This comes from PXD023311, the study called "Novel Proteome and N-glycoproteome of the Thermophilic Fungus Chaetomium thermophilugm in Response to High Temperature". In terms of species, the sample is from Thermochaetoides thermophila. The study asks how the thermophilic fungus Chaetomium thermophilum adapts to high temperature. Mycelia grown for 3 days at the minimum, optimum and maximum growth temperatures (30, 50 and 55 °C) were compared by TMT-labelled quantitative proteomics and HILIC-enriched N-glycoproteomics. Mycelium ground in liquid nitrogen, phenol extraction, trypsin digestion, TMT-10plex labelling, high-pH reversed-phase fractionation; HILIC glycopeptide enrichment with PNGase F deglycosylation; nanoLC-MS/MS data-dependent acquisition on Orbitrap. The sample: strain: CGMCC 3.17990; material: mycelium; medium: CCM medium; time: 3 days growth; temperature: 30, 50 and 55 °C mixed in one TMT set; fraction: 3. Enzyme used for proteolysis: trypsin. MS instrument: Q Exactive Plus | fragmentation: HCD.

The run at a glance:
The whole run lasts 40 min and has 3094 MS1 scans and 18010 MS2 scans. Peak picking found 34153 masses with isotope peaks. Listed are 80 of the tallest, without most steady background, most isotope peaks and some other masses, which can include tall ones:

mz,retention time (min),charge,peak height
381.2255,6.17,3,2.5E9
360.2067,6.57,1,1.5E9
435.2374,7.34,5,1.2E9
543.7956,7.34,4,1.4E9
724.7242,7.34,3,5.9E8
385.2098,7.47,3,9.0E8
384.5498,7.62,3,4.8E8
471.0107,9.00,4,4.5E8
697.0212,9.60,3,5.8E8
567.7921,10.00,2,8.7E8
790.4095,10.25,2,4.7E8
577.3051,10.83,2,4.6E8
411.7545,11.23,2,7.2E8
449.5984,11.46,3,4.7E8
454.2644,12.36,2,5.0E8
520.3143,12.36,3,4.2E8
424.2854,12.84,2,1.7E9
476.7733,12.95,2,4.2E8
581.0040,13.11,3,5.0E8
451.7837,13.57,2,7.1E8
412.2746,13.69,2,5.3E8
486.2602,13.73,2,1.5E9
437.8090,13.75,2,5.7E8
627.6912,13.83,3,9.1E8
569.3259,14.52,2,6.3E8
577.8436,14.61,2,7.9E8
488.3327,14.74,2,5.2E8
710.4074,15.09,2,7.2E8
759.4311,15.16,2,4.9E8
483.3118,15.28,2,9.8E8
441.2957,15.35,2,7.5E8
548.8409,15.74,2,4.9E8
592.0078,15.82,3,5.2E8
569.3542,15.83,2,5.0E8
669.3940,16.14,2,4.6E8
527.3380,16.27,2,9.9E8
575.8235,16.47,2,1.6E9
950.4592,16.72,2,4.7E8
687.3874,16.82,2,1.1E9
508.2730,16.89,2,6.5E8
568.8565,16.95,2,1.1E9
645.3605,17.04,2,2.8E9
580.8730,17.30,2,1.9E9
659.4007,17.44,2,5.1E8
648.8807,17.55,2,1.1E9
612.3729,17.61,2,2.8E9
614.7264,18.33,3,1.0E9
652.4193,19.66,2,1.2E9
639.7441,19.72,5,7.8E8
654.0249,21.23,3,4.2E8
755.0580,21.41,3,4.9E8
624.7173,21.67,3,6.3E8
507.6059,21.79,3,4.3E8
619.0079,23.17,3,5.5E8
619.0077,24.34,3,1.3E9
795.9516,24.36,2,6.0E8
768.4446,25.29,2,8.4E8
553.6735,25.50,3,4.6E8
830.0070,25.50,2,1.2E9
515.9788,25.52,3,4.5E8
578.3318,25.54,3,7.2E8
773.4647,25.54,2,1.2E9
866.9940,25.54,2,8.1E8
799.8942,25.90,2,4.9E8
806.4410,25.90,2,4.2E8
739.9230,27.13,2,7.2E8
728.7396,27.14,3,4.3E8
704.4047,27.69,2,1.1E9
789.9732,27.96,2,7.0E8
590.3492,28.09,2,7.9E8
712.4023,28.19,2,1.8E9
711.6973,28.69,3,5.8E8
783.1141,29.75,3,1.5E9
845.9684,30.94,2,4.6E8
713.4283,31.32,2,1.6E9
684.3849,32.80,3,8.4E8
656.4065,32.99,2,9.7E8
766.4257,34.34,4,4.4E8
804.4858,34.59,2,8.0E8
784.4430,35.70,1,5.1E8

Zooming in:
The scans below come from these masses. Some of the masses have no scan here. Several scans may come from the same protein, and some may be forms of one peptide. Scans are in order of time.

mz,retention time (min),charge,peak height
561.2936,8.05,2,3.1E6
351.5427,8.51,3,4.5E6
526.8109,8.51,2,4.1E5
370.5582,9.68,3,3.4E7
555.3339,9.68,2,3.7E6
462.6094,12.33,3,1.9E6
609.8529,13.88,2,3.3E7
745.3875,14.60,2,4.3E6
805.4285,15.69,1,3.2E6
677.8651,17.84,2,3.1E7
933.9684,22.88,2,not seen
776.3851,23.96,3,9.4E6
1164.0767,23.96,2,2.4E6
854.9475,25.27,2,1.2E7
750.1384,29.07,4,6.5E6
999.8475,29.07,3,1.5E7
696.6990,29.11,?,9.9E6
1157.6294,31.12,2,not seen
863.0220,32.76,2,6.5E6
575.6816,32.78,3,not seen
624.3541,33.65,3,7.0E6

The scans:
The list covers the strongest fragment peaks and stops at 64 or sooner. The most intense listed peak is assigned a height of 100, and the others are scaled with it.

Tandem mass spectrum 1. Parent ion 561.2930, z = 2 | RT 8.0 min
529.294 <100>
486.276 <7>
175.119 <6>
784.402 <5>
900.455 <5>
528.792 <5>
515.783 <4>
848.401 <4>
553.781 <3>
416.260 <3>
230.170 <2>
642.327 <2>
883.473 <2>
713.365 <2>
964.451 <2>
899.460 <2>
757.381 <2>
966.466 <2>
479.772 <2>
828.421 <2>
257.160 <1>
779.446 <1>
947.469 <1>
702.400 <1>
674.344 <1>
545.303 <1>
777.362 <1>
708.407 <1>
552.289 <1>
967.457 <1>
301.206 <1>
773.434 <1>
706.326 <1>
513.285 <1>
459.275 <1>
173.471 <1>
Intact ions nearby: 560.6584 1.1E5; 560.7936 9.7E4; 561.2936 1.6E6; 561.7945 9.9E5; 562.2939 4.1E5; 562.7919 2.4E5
Putative peptide: [TMT6plex]-AM[Oxidation]EEAAVR - good
Source protein: Acetyl-CoA carboxylase-like protein (CTHT_0021690, G0S3L5, Chaetomium thermophilum)
Assignments: {"529.294": "prec-CH4SO^2+", "175.119": "y(1)", "784.402": "b(6)-CH4SO", "848.401": "b(6)", "416.260": "y(4)", "230.170": "tag ion", "642.327": "b(4)-CH4SO", "883.473": "b(7)-CH4SO", "713.365": "b(5)-CH4SO", "757.381": "y(7)-CH4SO", "257.160": "y(2)-NH3", "947.469": "b(7)", "674.344": "y(6)", "545.303": "y(5)", "777.362": "b(5)", "552.289": "prec-H2O^2+", "301.206": "b(1)", "706.326": "b(4)", "513.285": "b(3)-CH4SO"}

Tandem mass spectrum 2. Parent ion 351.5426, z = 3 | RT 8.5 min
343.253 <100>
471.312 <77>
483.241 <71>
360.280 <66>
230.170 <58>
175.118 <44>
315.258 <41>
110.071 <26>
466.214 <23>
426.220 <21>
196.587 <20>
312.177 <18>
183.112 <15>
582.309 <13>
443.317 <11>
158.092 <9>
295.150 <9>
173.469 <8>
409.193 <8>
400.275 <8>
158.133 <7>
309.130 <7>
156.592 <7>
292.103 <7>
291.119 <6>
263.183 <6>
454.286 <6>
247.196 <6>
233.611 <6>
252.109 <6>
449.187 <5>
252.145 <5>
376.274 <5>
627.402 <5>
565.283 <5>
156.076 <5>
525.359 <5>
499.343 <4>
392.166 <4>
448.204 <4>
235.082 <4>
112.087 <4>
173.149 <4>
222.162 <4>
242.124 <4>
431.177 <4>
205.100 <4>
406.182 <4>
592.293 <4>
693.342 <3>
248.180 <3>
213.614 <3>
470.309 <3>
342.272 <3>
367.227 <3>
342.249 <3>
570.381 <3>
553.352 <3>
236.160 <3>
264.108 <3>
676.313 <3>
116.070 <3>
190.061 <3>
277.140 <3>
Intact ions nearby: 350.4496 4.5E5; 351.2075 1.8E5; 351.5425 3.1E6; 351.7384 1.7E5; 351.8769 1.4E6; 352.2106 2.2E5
Putative peptide: [TMT6plex]-IQVGNHR - firm
Source protein: non-specific serine/threonine protein kinase (CTHT_0024900, G0S5N5, Chaetomium thermophilum)
Assignments: {"343.253": "b(1)", "471.312": "b(2)", "483.241": "y(4)", "230.170": "tag ion", "175.118": "y(1)", "315.258": "a(1)", "110.071": "H immonium", "466.214": "y(4)-NH3", "426.220": "y(3)", "312.177": "y(2)", "582.309": "y(5)", "443.317": "a(2)", "158.092": "y(1)-NH3", "295.150": "y(2)-NH3", "409.193": "y(3)-NH3", "309.130": "GNH internal", "156.592": "y(2)^2+", "454.286": "b(2)-NH3", "233.611": "y(4)-NH3^2+", "252.109": "NH internal", "627.402": "b(4)", "565.283": "y(5)-NH3", "112.087": "R-NH3 immonium", "242.124": "y(4)^2+", "205.100": "y(3)-NH3^2+", "693.342": "y(6)-NH3", "213.614": "y(3)^2+", "570.381": "b(3)", "553.352": "b(3)-NH3"}

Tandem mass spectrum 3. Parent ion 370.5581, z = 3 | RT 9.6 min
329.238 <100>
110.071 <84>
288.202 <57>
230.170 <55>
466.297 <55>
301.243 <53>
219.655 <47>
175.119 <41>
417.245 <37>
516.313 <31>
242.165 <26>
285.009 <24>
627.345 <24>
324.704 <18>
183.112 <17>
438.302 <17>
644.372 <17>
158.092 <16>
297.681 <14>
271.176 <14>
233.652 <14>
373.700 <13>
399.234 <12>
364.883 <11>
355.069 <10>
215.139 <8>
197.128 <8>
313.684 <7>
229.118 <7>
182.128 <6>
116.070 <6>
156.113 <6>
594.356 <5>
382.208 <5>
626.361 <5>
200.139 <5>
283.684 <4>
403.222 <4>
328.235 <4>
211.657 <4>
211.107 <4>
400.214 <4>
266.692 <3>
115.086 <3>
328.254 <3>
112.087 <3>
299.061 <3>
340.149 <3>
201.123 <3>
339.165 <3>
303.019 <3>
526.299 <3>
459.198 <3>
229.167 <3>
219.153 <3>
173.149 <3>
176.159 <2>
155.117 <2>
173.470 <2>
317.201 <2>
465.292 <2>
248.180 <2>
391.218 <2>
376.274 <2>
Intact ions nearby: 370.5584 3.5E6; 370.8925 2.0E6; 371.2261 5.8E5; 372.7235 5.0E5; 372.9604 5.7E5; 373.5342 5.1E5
Putative peptide: [TMT6plex]-VHQVEIR - firm
Source protein: Acetyl-CoA carboxylase-like protein (CTHT_0021690, G0S3L5, Chaetomium thermophilum)
Assignments: {"329.238": "b(1)", "110.071": "H immonium", "288.202": "y(2)", "230.170": "tag ion", "466.297": "b(2)", "301.243": "a(1)", "175.119": "y(1)", "417.245": "y(3)", "516.313": "y(4)", "627.345": "y(5)-NH3", "438.302": "a(2)", "644.372": "y(5)", "158.092": "y(1)-NH3", "297.681": "b(3)^2+", "271.176": "y(2)-NH3", "233.652": "b(2)^2+", "399.234": "y(3)-H2O", "364.883": "prec-NH3^3+", "313.684": "y(5)-H2O^2+", "229.118": "VE internal", "594.356": "b(3)", "626.361": "y(5)-H2O", "403.222": "b(5)-NH3^2+", "211.107": "VE-H2O internal", "400.214": "y(3)-NH3", "112.087": "R-NH3 immonium", "201.123": "VE-CO internal", "391.218": "y(6)^2+"}

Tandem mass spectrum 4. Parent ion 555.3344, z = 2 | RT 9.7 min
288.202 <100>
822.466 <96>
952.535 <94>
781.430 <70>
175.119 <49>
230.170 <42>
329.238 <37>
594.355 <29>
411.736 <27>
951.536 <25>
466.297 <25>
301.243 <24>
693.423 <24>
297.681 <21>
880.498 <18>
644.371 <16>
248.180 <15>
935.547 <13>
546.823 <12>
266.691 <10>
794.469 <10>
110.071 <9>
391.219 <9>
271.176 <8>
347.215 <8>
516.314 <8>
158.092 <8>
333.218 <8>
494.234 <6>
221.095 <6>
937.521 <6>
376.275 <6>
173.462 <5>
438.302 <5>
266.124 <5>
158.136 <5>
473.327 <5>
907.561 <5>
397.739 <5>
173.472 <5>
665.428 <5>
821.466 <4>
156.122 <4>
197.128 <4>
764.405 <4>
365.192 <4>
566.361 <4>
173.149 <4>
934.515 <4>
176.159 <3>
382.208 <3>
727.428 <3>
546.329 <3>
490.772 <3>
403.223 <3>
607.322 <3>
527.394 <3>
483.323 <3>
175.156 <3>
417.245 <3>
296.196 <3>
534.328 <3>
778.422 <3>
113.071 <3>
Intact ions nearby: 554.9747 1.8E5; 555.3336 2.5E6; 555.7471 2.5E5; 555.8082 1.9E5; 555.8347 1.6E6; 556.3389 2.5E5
Same neutral mass as scan 3, in a different charge state and at about the same time. The peaks in common include scan 3's b(2), b(3), y(1), y(2), y(3), y(4), y(5) and y(6)^2+.
Putative peptide: [TMT6plex]-VHQVEIR - firm
Source protein: Acetyl-CoA carboxylase-like protein (CTHT_0021690, G0S3L5, Chaetomium thermophilum)
Assignments: {"288.202": "y(2)", "822.466": "b(5)", "781.430": "y(6)", "175.119": "y(1)", "230.170": "tag ion", "329.238": "b(1)", "594.355": "b(3)", "411.736": "b(5)^2+", "466.297": "b(2)", "301.243": "a(1)", "693.423": "b(4)", "644.371": "y(5)", "935.547": "b(6)", "546.823": "prec-NH3^2+", "794.469": "a(5)", "110.071": "H immonium", "391.219": "y(6)^2+", "271.176": "y(2)-NH3", "347.215": "b(4)^2+", "516.314": "y(4)", "158.092": "y(1)-NH3", "494.234": "HQVE internal", "438.302": "a(2)", "266.124": "HQ internal", "665.428": "a(4)", "764.405": "y(6)-NH3", "365.192": "HQV internal", "566.361": "a(3)", "546.329": "prec-H2O^2+", "403.223": "b(5)-NH3^2+", "417.245": "y(3)"}

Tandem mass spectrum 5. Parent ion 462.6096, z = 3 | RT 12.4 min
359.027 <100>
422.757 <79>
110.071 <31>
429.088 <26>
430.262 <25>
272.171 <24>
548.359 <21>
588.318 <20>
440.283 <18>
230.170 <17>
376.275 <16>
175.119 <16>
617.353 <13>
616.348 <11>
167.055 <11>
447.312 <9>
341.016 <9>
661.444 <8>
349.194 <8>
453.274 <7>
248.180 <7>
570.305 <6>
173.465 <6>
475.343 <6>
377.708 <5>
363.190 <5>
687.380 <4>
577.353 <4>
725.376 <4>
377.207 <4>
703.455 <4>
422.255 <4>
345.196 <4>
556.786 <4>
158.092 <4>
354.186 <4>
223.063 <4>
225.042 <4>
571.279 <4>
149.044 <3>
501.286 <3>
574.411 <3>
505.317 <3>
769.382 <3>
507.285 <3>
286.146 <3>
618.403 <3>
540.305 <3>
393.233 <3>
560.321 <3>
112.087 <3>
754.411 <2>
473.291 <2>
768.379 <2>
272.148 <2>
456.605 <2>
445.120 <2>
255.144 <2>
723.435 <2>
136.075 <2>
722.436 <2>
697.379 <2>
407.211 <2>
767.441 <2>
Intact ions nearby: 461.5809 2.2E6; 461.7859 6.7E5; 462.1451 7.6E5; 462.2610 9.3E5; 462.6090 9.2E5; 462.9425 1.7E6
Putative peptide: [TMT6plex]-N[Deamidated]GVSHLTAK[TMT6plex] - firm
Source protein: Acetyl-CoA carboxylase-like protein (CTHT_0021690, G0S3L5, Chaetomium thermophilum)
Assignments: {"110.071": "H immonium", "548.359": "y(3)", "588.318": "b(4)", "230.170": "tag ion", "376.275": "y(1)", "447.312": "y(2)", "661.444": "y(4)", "570.305": "b(4)-H2O", "363.190": "b(5)^2+", "725.376": "b(5)", "345.196": "b(1)", "354.186": "b(5)-H2O^2+", "501.286": "b(3)", "560.321": "a(4)", "473.291": "a(3)", "456.605": "prec-H2O^3+", "697.379": "a(5)"}

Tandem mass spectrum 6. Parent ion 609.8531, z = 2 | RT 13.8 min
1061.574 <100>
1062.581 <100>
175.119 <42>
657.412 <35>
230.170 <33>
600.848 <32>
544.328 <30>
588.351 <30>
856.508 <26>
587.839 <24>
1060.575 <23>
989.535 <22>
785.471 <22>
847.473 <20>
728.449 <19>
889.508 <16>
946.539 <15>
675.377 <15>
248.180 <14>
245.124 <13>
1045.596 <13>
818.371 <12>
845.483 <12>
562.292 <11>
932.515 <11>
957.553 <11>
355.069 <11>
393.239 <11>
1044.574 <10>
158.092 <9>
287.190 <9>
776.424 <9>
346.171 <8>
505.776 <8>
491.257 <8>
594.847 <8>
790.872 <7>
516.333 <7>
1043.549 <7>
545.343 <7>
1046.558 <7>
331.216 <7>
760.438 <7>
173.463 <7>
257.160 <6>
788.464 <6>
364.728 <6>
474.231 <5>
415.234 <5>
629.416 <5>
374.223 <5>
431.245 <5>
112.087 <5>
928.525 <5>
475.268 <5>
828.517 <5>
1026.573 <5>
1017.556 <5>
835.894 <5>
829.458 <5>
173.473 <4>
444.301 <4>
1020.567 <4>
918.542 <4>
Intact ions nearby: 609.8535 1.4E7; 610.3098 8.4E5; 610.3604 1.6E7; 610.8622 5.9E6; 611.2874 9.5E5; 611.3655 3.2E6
Putative peptide: [TMT6plex]-GSGLIAGATSR - firm
Source protein: Acetyl-CoA carboxylase-like protein (CTHT_0021690, G0S3L5, Chaetomium thermophilum)
Assignments: {"175.119": "y(1)", "657.412": "b(5)", "230.170": "tag ion", "600.848": "prec-H2O^2+", "544.328": "b(4)", "856.508": "b(8)", "785.471": "b(7)", "728.449": "b(6)", "675.377": "y(7)", "245.124": "y(2)-NH3", "845.483": "y(9)", "562.292": "y(6)", "932.515": "y(10)", "957.553": "b(9)", "158.092": "y(1)-NH3", "287.190": "b(1)", "346.171": "y(3)-NH3", "491.257": "y(5)", "516.333": "a(4)", "788.464": "y(8)", "474.231": "y(5)-NH3", "629.416": "a(5)", "374.223": "b(2)", "431.245": "b(3)", "112.087": "R-NH3 immonium", "828.517": "a(8)", "1026.573": "b(10)-H2O"}
Probable co-eluting peptide: [TMT6plex]-TLTTNSVVR/2 at m/z 610.36, with b(2) 444.301, b(5) 760.438, y(7) 776.424, b(6) 847.473, y(8) 889.508, b(7) 946.539

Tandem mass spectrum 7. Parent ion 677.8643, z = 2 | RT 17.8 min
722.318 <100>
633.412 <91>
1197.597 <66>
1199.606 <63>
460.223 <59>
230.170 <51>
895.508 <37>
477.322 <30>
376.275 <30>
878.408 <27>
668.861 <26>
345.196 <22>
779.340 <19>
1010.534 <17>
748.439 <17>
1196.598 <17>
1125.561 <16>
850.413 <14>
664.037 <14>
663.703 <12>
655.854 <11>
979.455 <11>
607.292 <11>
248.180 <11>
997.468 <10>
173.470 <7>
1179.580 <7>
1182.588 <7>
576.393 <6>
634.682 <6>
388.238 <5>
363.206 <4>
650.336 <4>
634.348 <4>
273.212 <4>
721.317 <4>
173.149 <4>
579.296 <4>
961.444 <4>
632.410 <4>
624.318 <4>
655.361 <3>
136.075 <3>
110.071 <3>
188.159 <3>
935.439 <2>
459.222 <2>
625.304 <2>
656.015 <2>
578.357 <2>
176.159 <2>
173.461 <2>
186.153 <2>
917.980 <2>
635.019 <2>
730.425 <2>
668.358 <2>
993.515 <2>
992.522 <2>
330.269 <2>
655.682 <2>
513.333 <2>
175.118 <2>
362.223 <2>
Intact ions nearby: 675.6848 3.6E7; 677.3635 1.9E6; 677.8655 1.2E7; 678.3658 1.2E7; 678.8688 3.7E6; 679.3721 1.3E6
Putative peptide: [TMT6plex]-DDFDGVTK[TMT6plex] - firm
Source protein: Acetyl-CoA carboxylase-like protein (CTHT_0021690, G0S3L5, Chaetomium thermophilum)
Assignments: {"722.318": "b(4)", "633.412": "y(4)", "460.223": "b(2)", "230.170": "tag ion", "895.508": "y(6)", "477.322": "y(2)", "376.275": "y(1)", "878.408": "b(6)", "668.861": "prec-H2O^2+", "345.196": "b(1)", "779.340": "b(5)", "1010.534": "y(7)", "748.439": "y(5)", "850.413": "a(6)", "979.455": "b(7)", "607.292": "b(3)", "576.393": "y(3)", "579.296": "a(3)", "961.444": "b(7)-H2O", "730.425": "y(5)-H2O", "993.515": "y(7)-NH3", "992.522": "y(7)-H2O"}

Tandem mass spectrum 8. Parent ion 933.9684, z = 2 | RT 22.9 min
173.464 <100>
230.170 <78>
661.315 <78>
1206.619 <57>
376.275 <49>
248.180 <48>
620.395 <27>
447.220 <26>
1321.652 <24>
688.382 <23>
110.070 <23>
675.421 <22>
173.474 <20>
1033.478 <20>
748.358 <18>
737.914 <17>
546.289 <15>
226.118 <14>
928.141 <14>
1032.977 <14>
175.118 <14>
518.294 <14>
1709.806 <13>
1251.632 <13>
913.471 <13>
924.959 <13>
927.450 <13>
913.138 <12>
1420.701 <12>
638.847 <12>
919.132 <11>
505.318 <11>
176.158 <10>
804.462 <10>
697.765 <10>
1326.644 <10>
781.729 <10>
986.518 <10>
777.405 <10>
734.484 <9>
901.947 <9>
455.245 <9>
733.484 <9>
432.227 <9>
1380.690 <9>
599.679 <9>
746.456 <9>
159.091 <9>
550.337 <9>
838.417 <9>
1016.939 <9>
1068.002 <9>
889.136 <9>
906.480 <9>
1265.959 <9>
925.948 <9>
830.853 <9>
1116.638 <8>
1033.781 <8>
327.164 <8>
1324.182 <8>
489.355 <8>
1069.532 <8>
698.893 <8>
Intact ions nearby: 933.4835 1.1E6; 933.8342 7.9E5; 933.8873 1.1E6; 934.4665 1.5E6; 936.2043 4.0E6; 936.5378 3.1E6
Putative peptide: [TMT6plex]-GC[Carbamidomethyl]VN[Deamidated]SWEEGLEK[TMT6plex] - firm
Source protein: Acetyl-CoA carboxylase-like protein (CTHT_0021690, G0S3L5, Chaetomium thermophilum)
Assignments: {"230.170": "tag ion", "661.315": "b(4)", "1206.619": "y(8)", "376.275": "y(1)", "447.220": "b(2)", "1321.652": "y(9)", "675.421": "y(4)", "546.289": "b(3)", "518.294": "a(3)", "924.959": "prec-H2O^2+", "1420.701": "y(10)", "505.318": "y(2)", "804.462": "y(5)", "159.091": "W immonium"}

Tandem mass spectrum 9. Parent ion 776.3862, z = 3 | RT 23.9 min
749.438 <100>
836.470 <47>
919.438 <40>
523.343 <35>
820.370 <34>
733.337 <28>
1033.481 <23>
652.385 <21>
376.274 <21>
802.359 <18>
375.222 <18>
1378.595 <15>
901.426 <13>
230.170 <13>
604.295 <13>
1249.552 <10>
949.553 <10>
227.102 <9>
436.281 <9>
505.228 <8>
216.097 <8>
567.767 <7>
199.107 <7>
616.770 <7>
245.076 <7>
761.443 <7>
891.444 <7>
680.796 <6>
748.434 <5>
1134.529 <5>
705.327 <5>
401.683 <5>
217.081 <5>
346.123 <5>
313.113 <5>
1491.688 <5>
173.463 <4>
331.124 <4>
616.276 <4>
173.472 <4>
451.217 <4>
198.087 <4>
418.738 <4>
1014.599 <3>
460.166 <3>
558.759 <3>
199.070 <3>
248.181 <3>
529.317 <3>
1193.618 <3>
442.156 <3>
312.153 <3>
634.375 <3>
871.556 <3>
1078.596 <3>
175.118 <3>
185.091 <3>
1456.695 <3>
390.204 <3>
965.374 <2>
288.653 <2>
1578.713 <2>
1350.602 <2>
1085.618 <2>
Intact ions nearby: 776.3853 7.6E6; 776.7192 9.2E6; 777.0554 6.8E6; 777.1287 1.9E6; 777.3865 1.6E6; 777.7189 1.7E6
Putative peptide: [TMT6plex]-C[Carbamidomethyl]DVESVNTDELSPEFK[TMT6plex] - firm
Source protein: DUF8032 domain-containing protein (CTHT_0013980, G0S1L0, Chaetomium thermophilum)
Assignments: {"749.438": "y(4)", "836.470": "y(5)", "919.438": "b(6)", "523.343": "y(2)", "820.370": "b(5)", "733.337": "b(4)", "1033.481": "b(7)", "652.385": "y(3)", "376.274": "y(1)", "802.359": "b(5)-H2O", "375.222": "y(4)^2+", "1378.595": "b(10)", "901.426": "b(6)-H2O", "230.170": "tag ion", "604.295": "b(3)", "1249.552": "b(9)", "949.553": "y(6)", "227.102": "PE internal", "505.228": "b(2)", "216.097": "NT internal", "199.107": "PE-CO internal", "245.076": "DE internal", "891.444": "a(6)", "1134.529": "b(8)", "217.081": "ES internal", "346.123": "TDE internal", "313.113": "NTD-H2O internal", "1491.688": "b(11)", "331.124": "NTD internal", "198.087": "NT-H2O internal", "418.738": "y(5)^2+", "460.166": "NTDE internal", "199.070": "ES-H2O internal", "1193.618": "y(8)", "634.375": "y(3)-H2O", "1078.596": "y(7)", "185.091": "SP internal", "390.204": "b(1)", "1578.713": "b(12)", "1350.602": "a(10)"}

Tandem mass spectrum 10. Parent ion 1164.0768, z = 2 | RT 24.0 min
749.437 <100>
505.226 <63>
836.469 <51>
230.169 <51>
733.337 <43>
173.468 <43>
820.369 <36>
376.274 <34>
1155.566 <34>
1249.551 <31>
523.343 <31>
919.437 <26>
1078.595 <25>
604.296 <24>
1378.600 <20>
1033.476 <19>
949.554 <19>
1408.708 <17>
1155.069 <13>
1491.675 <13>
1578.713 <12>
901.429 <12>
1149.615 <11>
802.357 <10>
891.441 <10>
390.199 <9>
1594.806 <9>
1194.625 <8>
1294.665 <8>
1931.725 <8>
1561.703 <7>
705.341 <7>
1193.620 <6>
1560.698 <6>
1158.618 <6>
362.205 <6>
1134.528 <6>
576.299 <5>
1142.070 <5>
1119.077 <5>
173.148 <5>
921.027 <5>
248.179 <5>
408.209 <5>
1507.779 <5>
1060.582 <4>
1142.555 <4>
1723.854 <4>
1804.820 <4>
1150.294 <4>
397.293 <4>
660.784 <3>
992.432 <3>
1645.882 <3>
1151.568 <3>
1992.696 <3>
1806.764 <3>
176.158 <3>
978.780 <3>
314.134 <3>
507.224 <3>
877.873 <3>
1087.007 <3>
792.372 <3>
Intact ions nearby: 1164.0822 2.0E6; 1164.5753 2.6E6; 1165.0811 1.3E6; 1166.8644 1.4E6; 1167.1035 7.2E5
The same neutral mass as scan 9, in a different charge state and at about the same time. Recurring here: scan 9's b(12), y(1), y(2), y(4), y(5), y(6), y(7) and y(8).
Putative peptide: [TMT6plex]-C[Carbamidomethyl]DVESVNTDELSPEFK[TMT6plex] - firm
Source protein: DUF8032 domain-containing protein (CTHT_0013980, G0S1L0, Chaetomium thermophilum)
Assignments: {"749.437": "y(4)", "505.226": "b(2)", "836.469": "y(5)", "230.169": "tag ion", "733.337": "b(4)", "820.369": "b(5)", "376.274": "y(1)", "1155.566": "prec-NH3^2+", "1249.551": "b(9)", "523.343": "y(2)", "919.437": "b(6)", "1078.595": "y(7)", "604.296": "b(3)", "1378.600": "b(10)", "1033.476": "b(7)", "949.554": "y(6)", "1408.708": "y(10)", "1155.069": "prec-H2O^2+", "1491.675": "b(11)", "1578.713": "b(12)", "901.429": "b(6)-H2O", "802.357": "b(5)-H2O", "891.441": "a(6)", "390.199": "b(1)", "1594.806": "y(12)", "1194.625": "y(8) M+1", "1294.665": "y(9)", "1561.703": "b(12)-H2O M+1", "705.341": "a(4)", "1193.620": "y(8)", "1560.698": "b(12)-H2O", "362.205": "a(1)", "1134.528": "b(8)", "576.299": "a(3)", "1507.779": "y(11)", "1060.582": "y(7)-H2O", "1723.854": "y(13)", "1804.820": "b(14)", "314.134": "SPE internal", "792.372": "a(5)"}

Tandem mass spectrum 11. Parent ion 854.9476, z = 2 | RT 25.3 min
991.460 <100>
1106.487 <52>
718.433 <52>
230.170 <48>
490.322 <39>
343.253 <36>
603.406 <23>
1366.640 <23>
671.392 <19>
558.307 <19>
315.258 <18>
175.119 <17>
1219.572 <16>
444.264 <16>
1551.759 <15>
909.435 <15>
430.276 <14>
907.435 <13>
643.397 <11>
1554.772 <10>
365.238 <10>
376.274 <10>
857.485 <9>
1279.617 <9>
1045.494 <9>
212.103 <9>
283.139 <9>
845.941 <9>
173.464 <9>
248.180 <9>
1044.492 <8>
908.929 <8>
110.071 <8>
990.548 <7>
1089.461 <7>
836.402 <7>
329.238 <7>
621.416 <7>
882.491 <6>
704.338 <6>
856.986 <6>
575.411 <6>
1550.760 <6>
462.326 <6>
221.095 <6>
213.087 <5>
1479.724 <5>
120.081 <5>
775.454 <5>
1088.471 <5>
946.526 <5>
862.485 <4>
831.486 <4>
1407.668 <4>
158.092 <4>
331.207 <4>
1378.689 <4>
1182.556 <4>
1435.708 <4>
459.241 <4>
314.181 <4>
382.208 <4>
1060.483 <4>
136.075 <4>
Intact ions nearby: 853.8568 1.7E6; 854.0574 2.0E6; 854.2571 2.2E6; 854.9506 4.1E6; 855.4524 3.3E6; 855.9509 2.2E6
Putative peptide: [TMT6plex]-LFIN[Deamidated]GSQC[Carbamidomethyl]EVGVR - firm
Source protein: Acetyl-CoA carboxylase-like protein (CTHT_0021690, G0S3L5, Chaetomium thermophilum)
Assignments: {"991.460": "y(9)", "1106.487": "y(10)", "718.433": "b(4)", "230.170": "tag ion", "490.322": "b(2)", "343.253": "b(1)", "603.406": "b(3)", "1366.640": "y(12)", "315.258": "a(1)", "175.119": "y(1)", "1219.572": "y(11)", "430.276": "y(4)", "1279.617": "b(9)", "845.941": "prec-H2O^2+", "990.548": "b(7)", "1089.461": "y(10)-NH3", "575.411": "a(3)", "462.326": "a(2)", "120.081": "F immonium", "775.454": "b(5)", "1088.471": "y(10)-H2O", "862.485": "b(6)", "158.092": "y(1)-NH3", "331.207": "y(3)", "1378.689": "b(10)", "1435.708": "b(11)", "314.181": "y(3)-NH3"}

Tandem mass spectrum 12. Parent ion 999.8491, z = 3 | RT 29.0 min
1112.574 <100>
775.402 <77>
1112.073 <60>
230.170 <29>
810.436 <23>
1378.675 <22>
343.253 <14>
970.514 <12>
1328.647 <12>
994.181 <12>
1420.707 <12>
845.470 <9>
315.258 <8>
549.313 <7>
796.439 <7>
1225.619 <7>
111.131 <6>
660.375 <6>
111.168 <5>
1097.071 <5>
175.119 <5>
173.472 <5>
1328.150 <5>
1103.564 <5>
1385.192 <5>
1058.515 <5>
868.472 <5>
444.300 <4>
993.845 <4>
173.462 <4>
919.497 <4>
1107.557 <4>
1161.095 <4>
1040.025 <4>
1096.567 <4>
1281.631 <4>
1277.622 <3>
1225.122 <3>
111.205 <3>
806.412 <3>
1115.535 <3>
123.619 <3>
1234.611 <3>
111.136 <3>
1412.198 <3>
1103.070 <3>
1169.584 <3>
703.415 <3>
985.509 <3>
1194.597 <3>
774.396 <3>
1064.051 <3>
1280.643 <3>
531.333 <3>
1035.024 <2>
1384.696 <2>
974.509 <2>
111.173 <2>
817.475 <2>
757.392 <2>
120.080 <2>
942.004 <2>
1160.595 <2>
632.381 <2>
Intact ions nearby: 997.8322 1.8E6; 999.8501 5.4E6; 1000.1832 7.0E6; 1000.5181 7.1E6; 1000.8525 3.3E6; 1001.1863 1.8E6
Putative peptide: [TMT6plex]-ITSEDPGEGFK[TMT6plex]PSSGMLQELNFR - firm
Source protein: Acetyl-CoA carboxylase-like protein (CTHT_0021690, G0S3L5, Chaetomium thermophilum)
Assignments: {"1112.574": "y(18)^2+ M+1", "775.402": "b(5)", "1112.073": "y(18)^2+", "230.170": "tag ion", "810.436": "b(11)^2+", "1378.675": "y(12)", "343.253": "b(1)", "970.514": "y(15)^2+", "1328.647": "y(22)^2+ M+1", "994.181": "prec-NH3^3+", "845.470": "PGEGFK[TMT6plex] internal", "315.258": "a(1)", "549.313": "y(4)", "1225.619": "b(19)^2+ M+1", "660.375": "b(4)", "1097.071": "b(17)^2+ M+1", "175.119": "y(1)", "1328.150": "y(22)^2+", "1103.564": "y(18)-NH3^2+", "1058.515": "b(8)", "868.472": "y(13)^2+", "444.300": "b(2)", "993.845": "prec-H2O^3+", "919.497": "y(7)", "1107.557": "y(9)", "1161.095": "b(18)^2+ M+1", "1040.025": "b(16)^2+", "1096.567": "b(17)^2+", "1281.631": "y(11)", "1277.622": "y(21)^2+", "1225.122": "b(19)^2+", "806.412": "y(6)", "1115.535": "b(9)", "1103.070": "y(18)-H2O^2+", "1169.584": "y(19)^2+", "1194.597": "y(10)", "531.333": "b(3)", "974.509": "b(15)^2+", "757.392": "b(5)-H2O", "120.080": "F immonium", "942.004": "y(14)^2+", "1160.595": "b(18)^2+", "632.381": "a(4)"}

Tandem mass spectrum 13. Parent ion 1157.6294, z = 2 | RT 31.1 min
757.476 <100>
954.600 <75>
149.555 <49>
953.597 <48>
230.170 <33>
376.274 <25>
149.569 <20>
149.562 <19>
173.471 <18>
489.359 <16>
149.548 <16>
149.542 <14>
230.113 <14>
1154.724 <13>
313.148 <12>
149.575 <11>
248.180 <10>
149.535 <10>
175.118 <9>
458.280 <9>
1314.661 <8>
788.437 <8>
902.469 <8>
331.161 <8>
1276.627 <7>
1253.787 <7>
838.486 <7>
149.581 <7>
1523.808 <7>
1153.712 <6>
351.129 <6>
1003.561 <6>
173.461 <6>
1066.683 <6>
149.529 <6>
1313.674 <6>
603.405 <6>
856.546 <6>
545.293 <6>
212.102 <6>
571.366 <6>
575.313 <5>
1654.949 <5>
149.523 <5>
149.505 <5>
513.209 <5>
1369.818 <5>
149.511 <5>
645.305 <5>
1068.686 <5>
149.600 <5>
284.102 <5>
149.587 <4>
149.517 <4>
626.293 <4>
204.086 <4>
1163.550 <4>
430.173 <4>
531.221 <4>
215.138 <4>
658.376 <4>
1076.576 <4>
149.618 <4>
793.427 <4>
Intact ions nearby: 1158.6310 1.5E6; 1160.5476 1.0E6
Putative peptide: unknown

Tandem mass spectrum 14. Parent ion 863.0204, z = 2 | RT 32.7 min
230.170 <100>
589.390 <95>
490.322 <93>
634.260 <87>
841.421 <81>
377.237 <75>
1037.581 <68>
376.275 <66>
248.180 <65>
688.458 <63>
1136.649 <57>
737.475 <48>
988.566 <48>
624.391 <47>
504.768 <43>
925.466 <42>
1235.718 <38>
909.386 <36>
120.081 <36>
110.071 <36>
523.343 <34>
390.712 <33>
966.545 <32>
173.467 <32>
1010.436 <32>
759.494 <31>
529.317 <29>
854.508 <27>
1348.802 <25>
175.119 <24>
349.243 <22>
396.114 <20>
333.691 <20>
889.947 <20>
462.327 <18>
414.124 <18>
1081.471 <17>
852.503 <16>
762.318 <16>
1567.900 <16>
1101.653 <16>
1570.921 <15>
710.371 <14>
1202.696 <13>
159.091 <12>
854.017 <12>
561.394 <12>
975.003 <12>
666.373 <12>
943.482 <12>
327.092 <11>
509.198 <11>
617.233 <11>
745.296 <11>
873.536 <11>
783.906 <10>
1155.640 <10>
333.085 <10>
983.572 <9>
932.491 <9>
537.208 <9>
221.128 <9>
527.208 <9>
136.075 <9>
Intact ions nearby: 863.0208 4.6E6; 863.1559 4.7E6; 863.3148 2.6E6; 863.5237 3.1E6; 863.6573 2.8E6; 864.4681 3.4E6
Putative peptide: [TMT6plex]-FIVVANDITFK[TMT6plex] - firm
Source protein: Acetyl-CoA carboxylase-like protein (CTHT_0021690, G0S3L5, Chaetomium thermophilum)
Assignments: {"230.170": "tag ion", "589.390": "b(3)", "490.322": "b(2)", "377.237": "b(1)", "1037.581": "y(7)", "376.275": "y(1)", "688.458": "b(4)", "1136.649": "y(8)", "737.475": "y(4)", "988.566": "b(7)", "624.391": "y(3)", "1235.718": "y(9)", "120.081": "F immonium", "523.343": "y(2)", "966.545": "y(6)", "759.494": "b(5)", "854.508": "prec-NH3^2+", "1348.802": "y(10)", "349.243": "a(1)", "462.327": "a(2)", "852.503": "y(5)", "1101.653": "b(8)", "1202.696": "b(9)", "854.017": "prec-H2O^2+", "561.394": "a(3)", "873.536": "b(6)"}

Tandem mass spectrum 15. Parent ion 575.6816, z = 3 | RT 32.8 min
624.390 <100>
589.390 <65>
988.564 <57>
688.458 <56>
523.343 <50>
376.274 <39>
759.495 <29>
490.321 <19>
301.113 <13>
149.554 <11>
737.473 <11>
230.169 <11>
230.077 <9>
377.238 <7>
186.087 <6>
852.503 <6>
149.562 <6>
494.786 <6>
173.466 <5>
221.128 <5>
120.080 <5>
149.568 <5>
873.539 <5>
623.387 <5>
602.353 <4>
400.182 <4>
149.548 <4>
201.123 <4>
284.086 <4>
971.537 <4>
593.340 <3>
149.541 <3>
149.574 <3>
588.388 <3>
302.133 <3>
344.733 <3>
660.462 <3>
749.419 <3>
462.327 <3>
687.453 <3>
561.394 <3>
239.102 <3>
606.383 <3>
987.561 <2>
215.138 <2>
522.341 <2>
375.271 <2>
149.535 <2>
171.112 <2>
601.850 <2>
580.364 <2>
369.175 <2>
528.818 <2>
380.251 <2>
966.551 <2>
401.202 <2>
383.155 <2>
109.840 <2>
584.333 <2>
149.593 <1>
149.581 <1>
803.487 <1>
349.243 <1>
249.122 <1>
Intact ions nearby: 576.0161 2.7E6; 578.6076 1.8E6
The same neutral mass as scan 14, in a different charge state and at about the same time. Shared peaks include scan 14's b(6), b(7), y(1), y(2), y(3), y(4), y(5) and y(6).
Putative peptide: [TMT6plex]-FIVVANDITFK[TMT6plex] - firm
Source protein: Acetyl-CoA carboxylase-like protein (CTHT_0021690, G0S3L5, Chaetomium thermophilum)
Assignments: {"624.390": "y(3)", "589.390": "b(3)", "988.564": "b(7)", "688.458": "b(4)", "523.343": "y(2)", "376.274": "y(1)", "759.495": "b(5)", "490.321": "b(2)", "301.113": "AND internal", "737.473": "y(4)", "230.169": "tag ion", "230.077": "ND internal", "377.238": "b(1)", "186.087": "AN internal", "852.503": "y(5)", "221.128": "TF-CO internal", "120.080": "F immonium", "873.539": "b(6)", "400.182": "VAND internal", "971.537": "b(7)-NH3", "660.462": "a(4)", "462.327": "a(2)", "561.394": "a(3)", "606.383": "y(3)-H2O", "215.138": "IT internal", "171.112": "VA internal", "966.551": "y(6)", "349.243": "a(1)", "249.122": "TF internal"}

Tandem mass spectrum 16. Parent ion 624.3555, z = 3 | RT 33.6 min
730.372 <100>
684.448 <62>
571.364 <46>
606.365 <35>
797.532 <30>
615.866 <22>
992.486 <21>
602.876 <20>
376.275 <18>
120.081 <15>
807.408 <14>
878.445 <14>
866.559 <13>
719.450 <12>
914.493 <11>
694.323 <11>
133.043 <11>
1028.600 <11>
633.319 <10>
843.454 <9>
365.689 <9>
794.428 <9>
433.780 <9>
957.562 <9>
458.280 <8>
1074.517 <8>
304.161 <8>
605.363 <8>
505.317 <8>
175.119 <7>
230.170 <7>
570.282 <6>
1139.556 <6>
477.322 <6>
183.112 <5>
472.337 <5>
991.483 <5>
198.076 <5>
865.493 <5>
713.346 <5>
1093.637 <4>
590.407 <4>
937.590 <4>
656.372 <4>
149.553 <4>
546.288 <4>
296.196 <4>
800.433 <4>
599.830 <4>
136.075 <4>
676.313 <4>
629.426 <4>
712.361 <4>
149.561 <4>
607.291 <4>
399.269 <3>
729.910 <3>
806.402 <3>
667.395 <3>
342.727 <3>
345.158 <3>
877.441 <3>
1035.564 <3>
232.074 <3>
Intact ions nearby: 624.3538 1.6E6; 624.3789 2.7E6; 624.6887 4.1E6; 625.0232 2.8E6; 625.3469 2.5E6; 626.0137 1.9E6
Putative peptide: [TMT6plex]-EVLILC[Carbamidomethyl]ALPSLEER - firm
Source protein: Acetyl-CoA carboxylase-like protein (CTHT_0021690, G0S3L5, Chaetomium thermophilum)
Assignments: {"730.372": "y(6)", "684.448": "b(4)", "571.364": "b(3)", "797.532": "b(5)", "914.493": "y(8)", "133.043": "C(cam) immonium", "1028.600": "b(7)", "633.319": "y(5)", "843.454": "y(7)", "365.689": "y(6)^2+", "957.562": "b(6)", "458.280": "b(2)", "1074.517": "y(9)", "304.161": "y(2)", "175.119": "y(1)", "230.170": "tag ion", "713.346": "y(6)-NH3", "546.288": "y(4)", "712.361": "y(6)-H2O", "345.158": "LC[Carbamidomethyl]A internal", "232.074": "C[Carbamidomethyl]A internal"}

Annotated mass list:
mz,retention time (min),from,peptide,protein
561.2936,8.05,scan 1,[TMT6plex]-AM[Oxidation]EEAAVR,Acetyl-CoA carboxylase-like protein (G0S3L5)
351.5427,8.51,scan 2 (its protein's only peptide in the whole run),[TMT6plex]-IQVGNHR,non-specific serine/threonine protein kinase (G0S5N5) (rests on one peptide)
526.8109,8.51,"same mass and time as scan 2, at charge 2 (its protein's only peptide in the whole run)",[TMT6plex]-IQVGNHR,non-specific serine/threonine protein kinase (G0S5N5) (rests on one peptide)
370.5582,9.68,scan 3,[TMT6plex]-VHQVEIR,Acetyl-CoA carboxylase-like protein (G0S3L5)
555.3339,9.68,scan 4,[TMT6plex]-VHQVEIR,Acetyl-CoA carboxylase-like protein (G0S3L5)
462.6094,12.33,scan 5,[TMT6plex]-N[Deamidated]GVSHLTAK[TMT6plex],Acetyl-CoA carboxylase-like protein (G0S3L5)
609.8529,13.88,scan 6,[TMT6plex]-GSGLIAGATSR,Acetyl-CoA carboxylase-like protein (G0S3L5)
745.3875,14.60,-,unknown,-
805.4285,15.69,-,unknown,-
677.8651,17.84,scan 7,[TMT6plex]-DDFDGVTK[TMT6plex],Acetyl-CoA carboxylase-like protein (G0S3L5)
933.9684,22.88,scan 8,[TMT6plex]-GC[Carbamidomethyl]VN[Deamidated]SWEEGLEK[TMT6plex],Acetyl-CoA carboxylase-like protein (G0S3L5)
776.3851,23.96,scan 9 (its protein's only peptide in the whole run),[TMT6plex]-C[Carbamidomethyl]DVESVNTDELSPEFK[TMT6plex],DUF8032 domain-containing protein (G0S1L0) (rests on one peptide)
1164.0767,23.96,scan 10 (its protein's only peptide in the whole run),[TMT6plex]-C[Carbamidomethyl]DVESVNTDELSPEFK[TMT6plex],DUF8032 domain-containing protein (G0S1L0) (rests on one peptide)
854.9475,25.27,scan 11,[TMT6plex]-LFIN[Deamidated]GSQC[Carbamidomethyl]EVGVR,Acetyl-CoA carboxylase-like protein (G0S3L5)
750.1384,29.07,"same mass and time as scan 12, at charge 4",[TMT6plex]-ITSEDPGEGFK[TMT6plex]PSSGMLQELNFR,Acetyl-CoA carboxylase-like protein (G0S3L5)
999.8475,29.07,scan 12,[TMT6plex]-ITSEDPGEGFK[TMT6plex]PSSGMLQELNFR,Acetyl-CoA carboxylase-like protein (G0S3L5)
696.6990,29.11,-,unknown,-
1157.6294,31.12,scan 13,unknown,-
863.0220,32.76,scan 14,[TMT6plex]-FIVVANDITFK[TMT6plex],Acetyl-CoA carboxylase-like protein (G0S3L5)
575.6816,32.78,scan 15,[TMT6plex]-FIVVANDITFK[TMT6plex],Acetyl-CoA carboxylase-like protein (G0S3L5)
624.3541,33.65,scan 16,[TMT6plex]-EVLILC[Carbamidomethyl]ALPSLEER,Acetyl-CoA carboxylase-like protein (G0S3L5)

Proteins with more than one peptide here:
- Scans 1, 3, 4, 5, 6, 7, 8, 11, 12, 14, 15 and 16: 10 peptides of Acetyl-CoA carboxylase-like protein (CTHT_0021690, G0S3L5, Chaetomium thermophilum). These scans cover residues 228-239, 342-349, 457-479, 642-654, 1027-1040, 1452-1458, 1627-1637, 1747-1757 and 1826-1842 of its 2297 residues.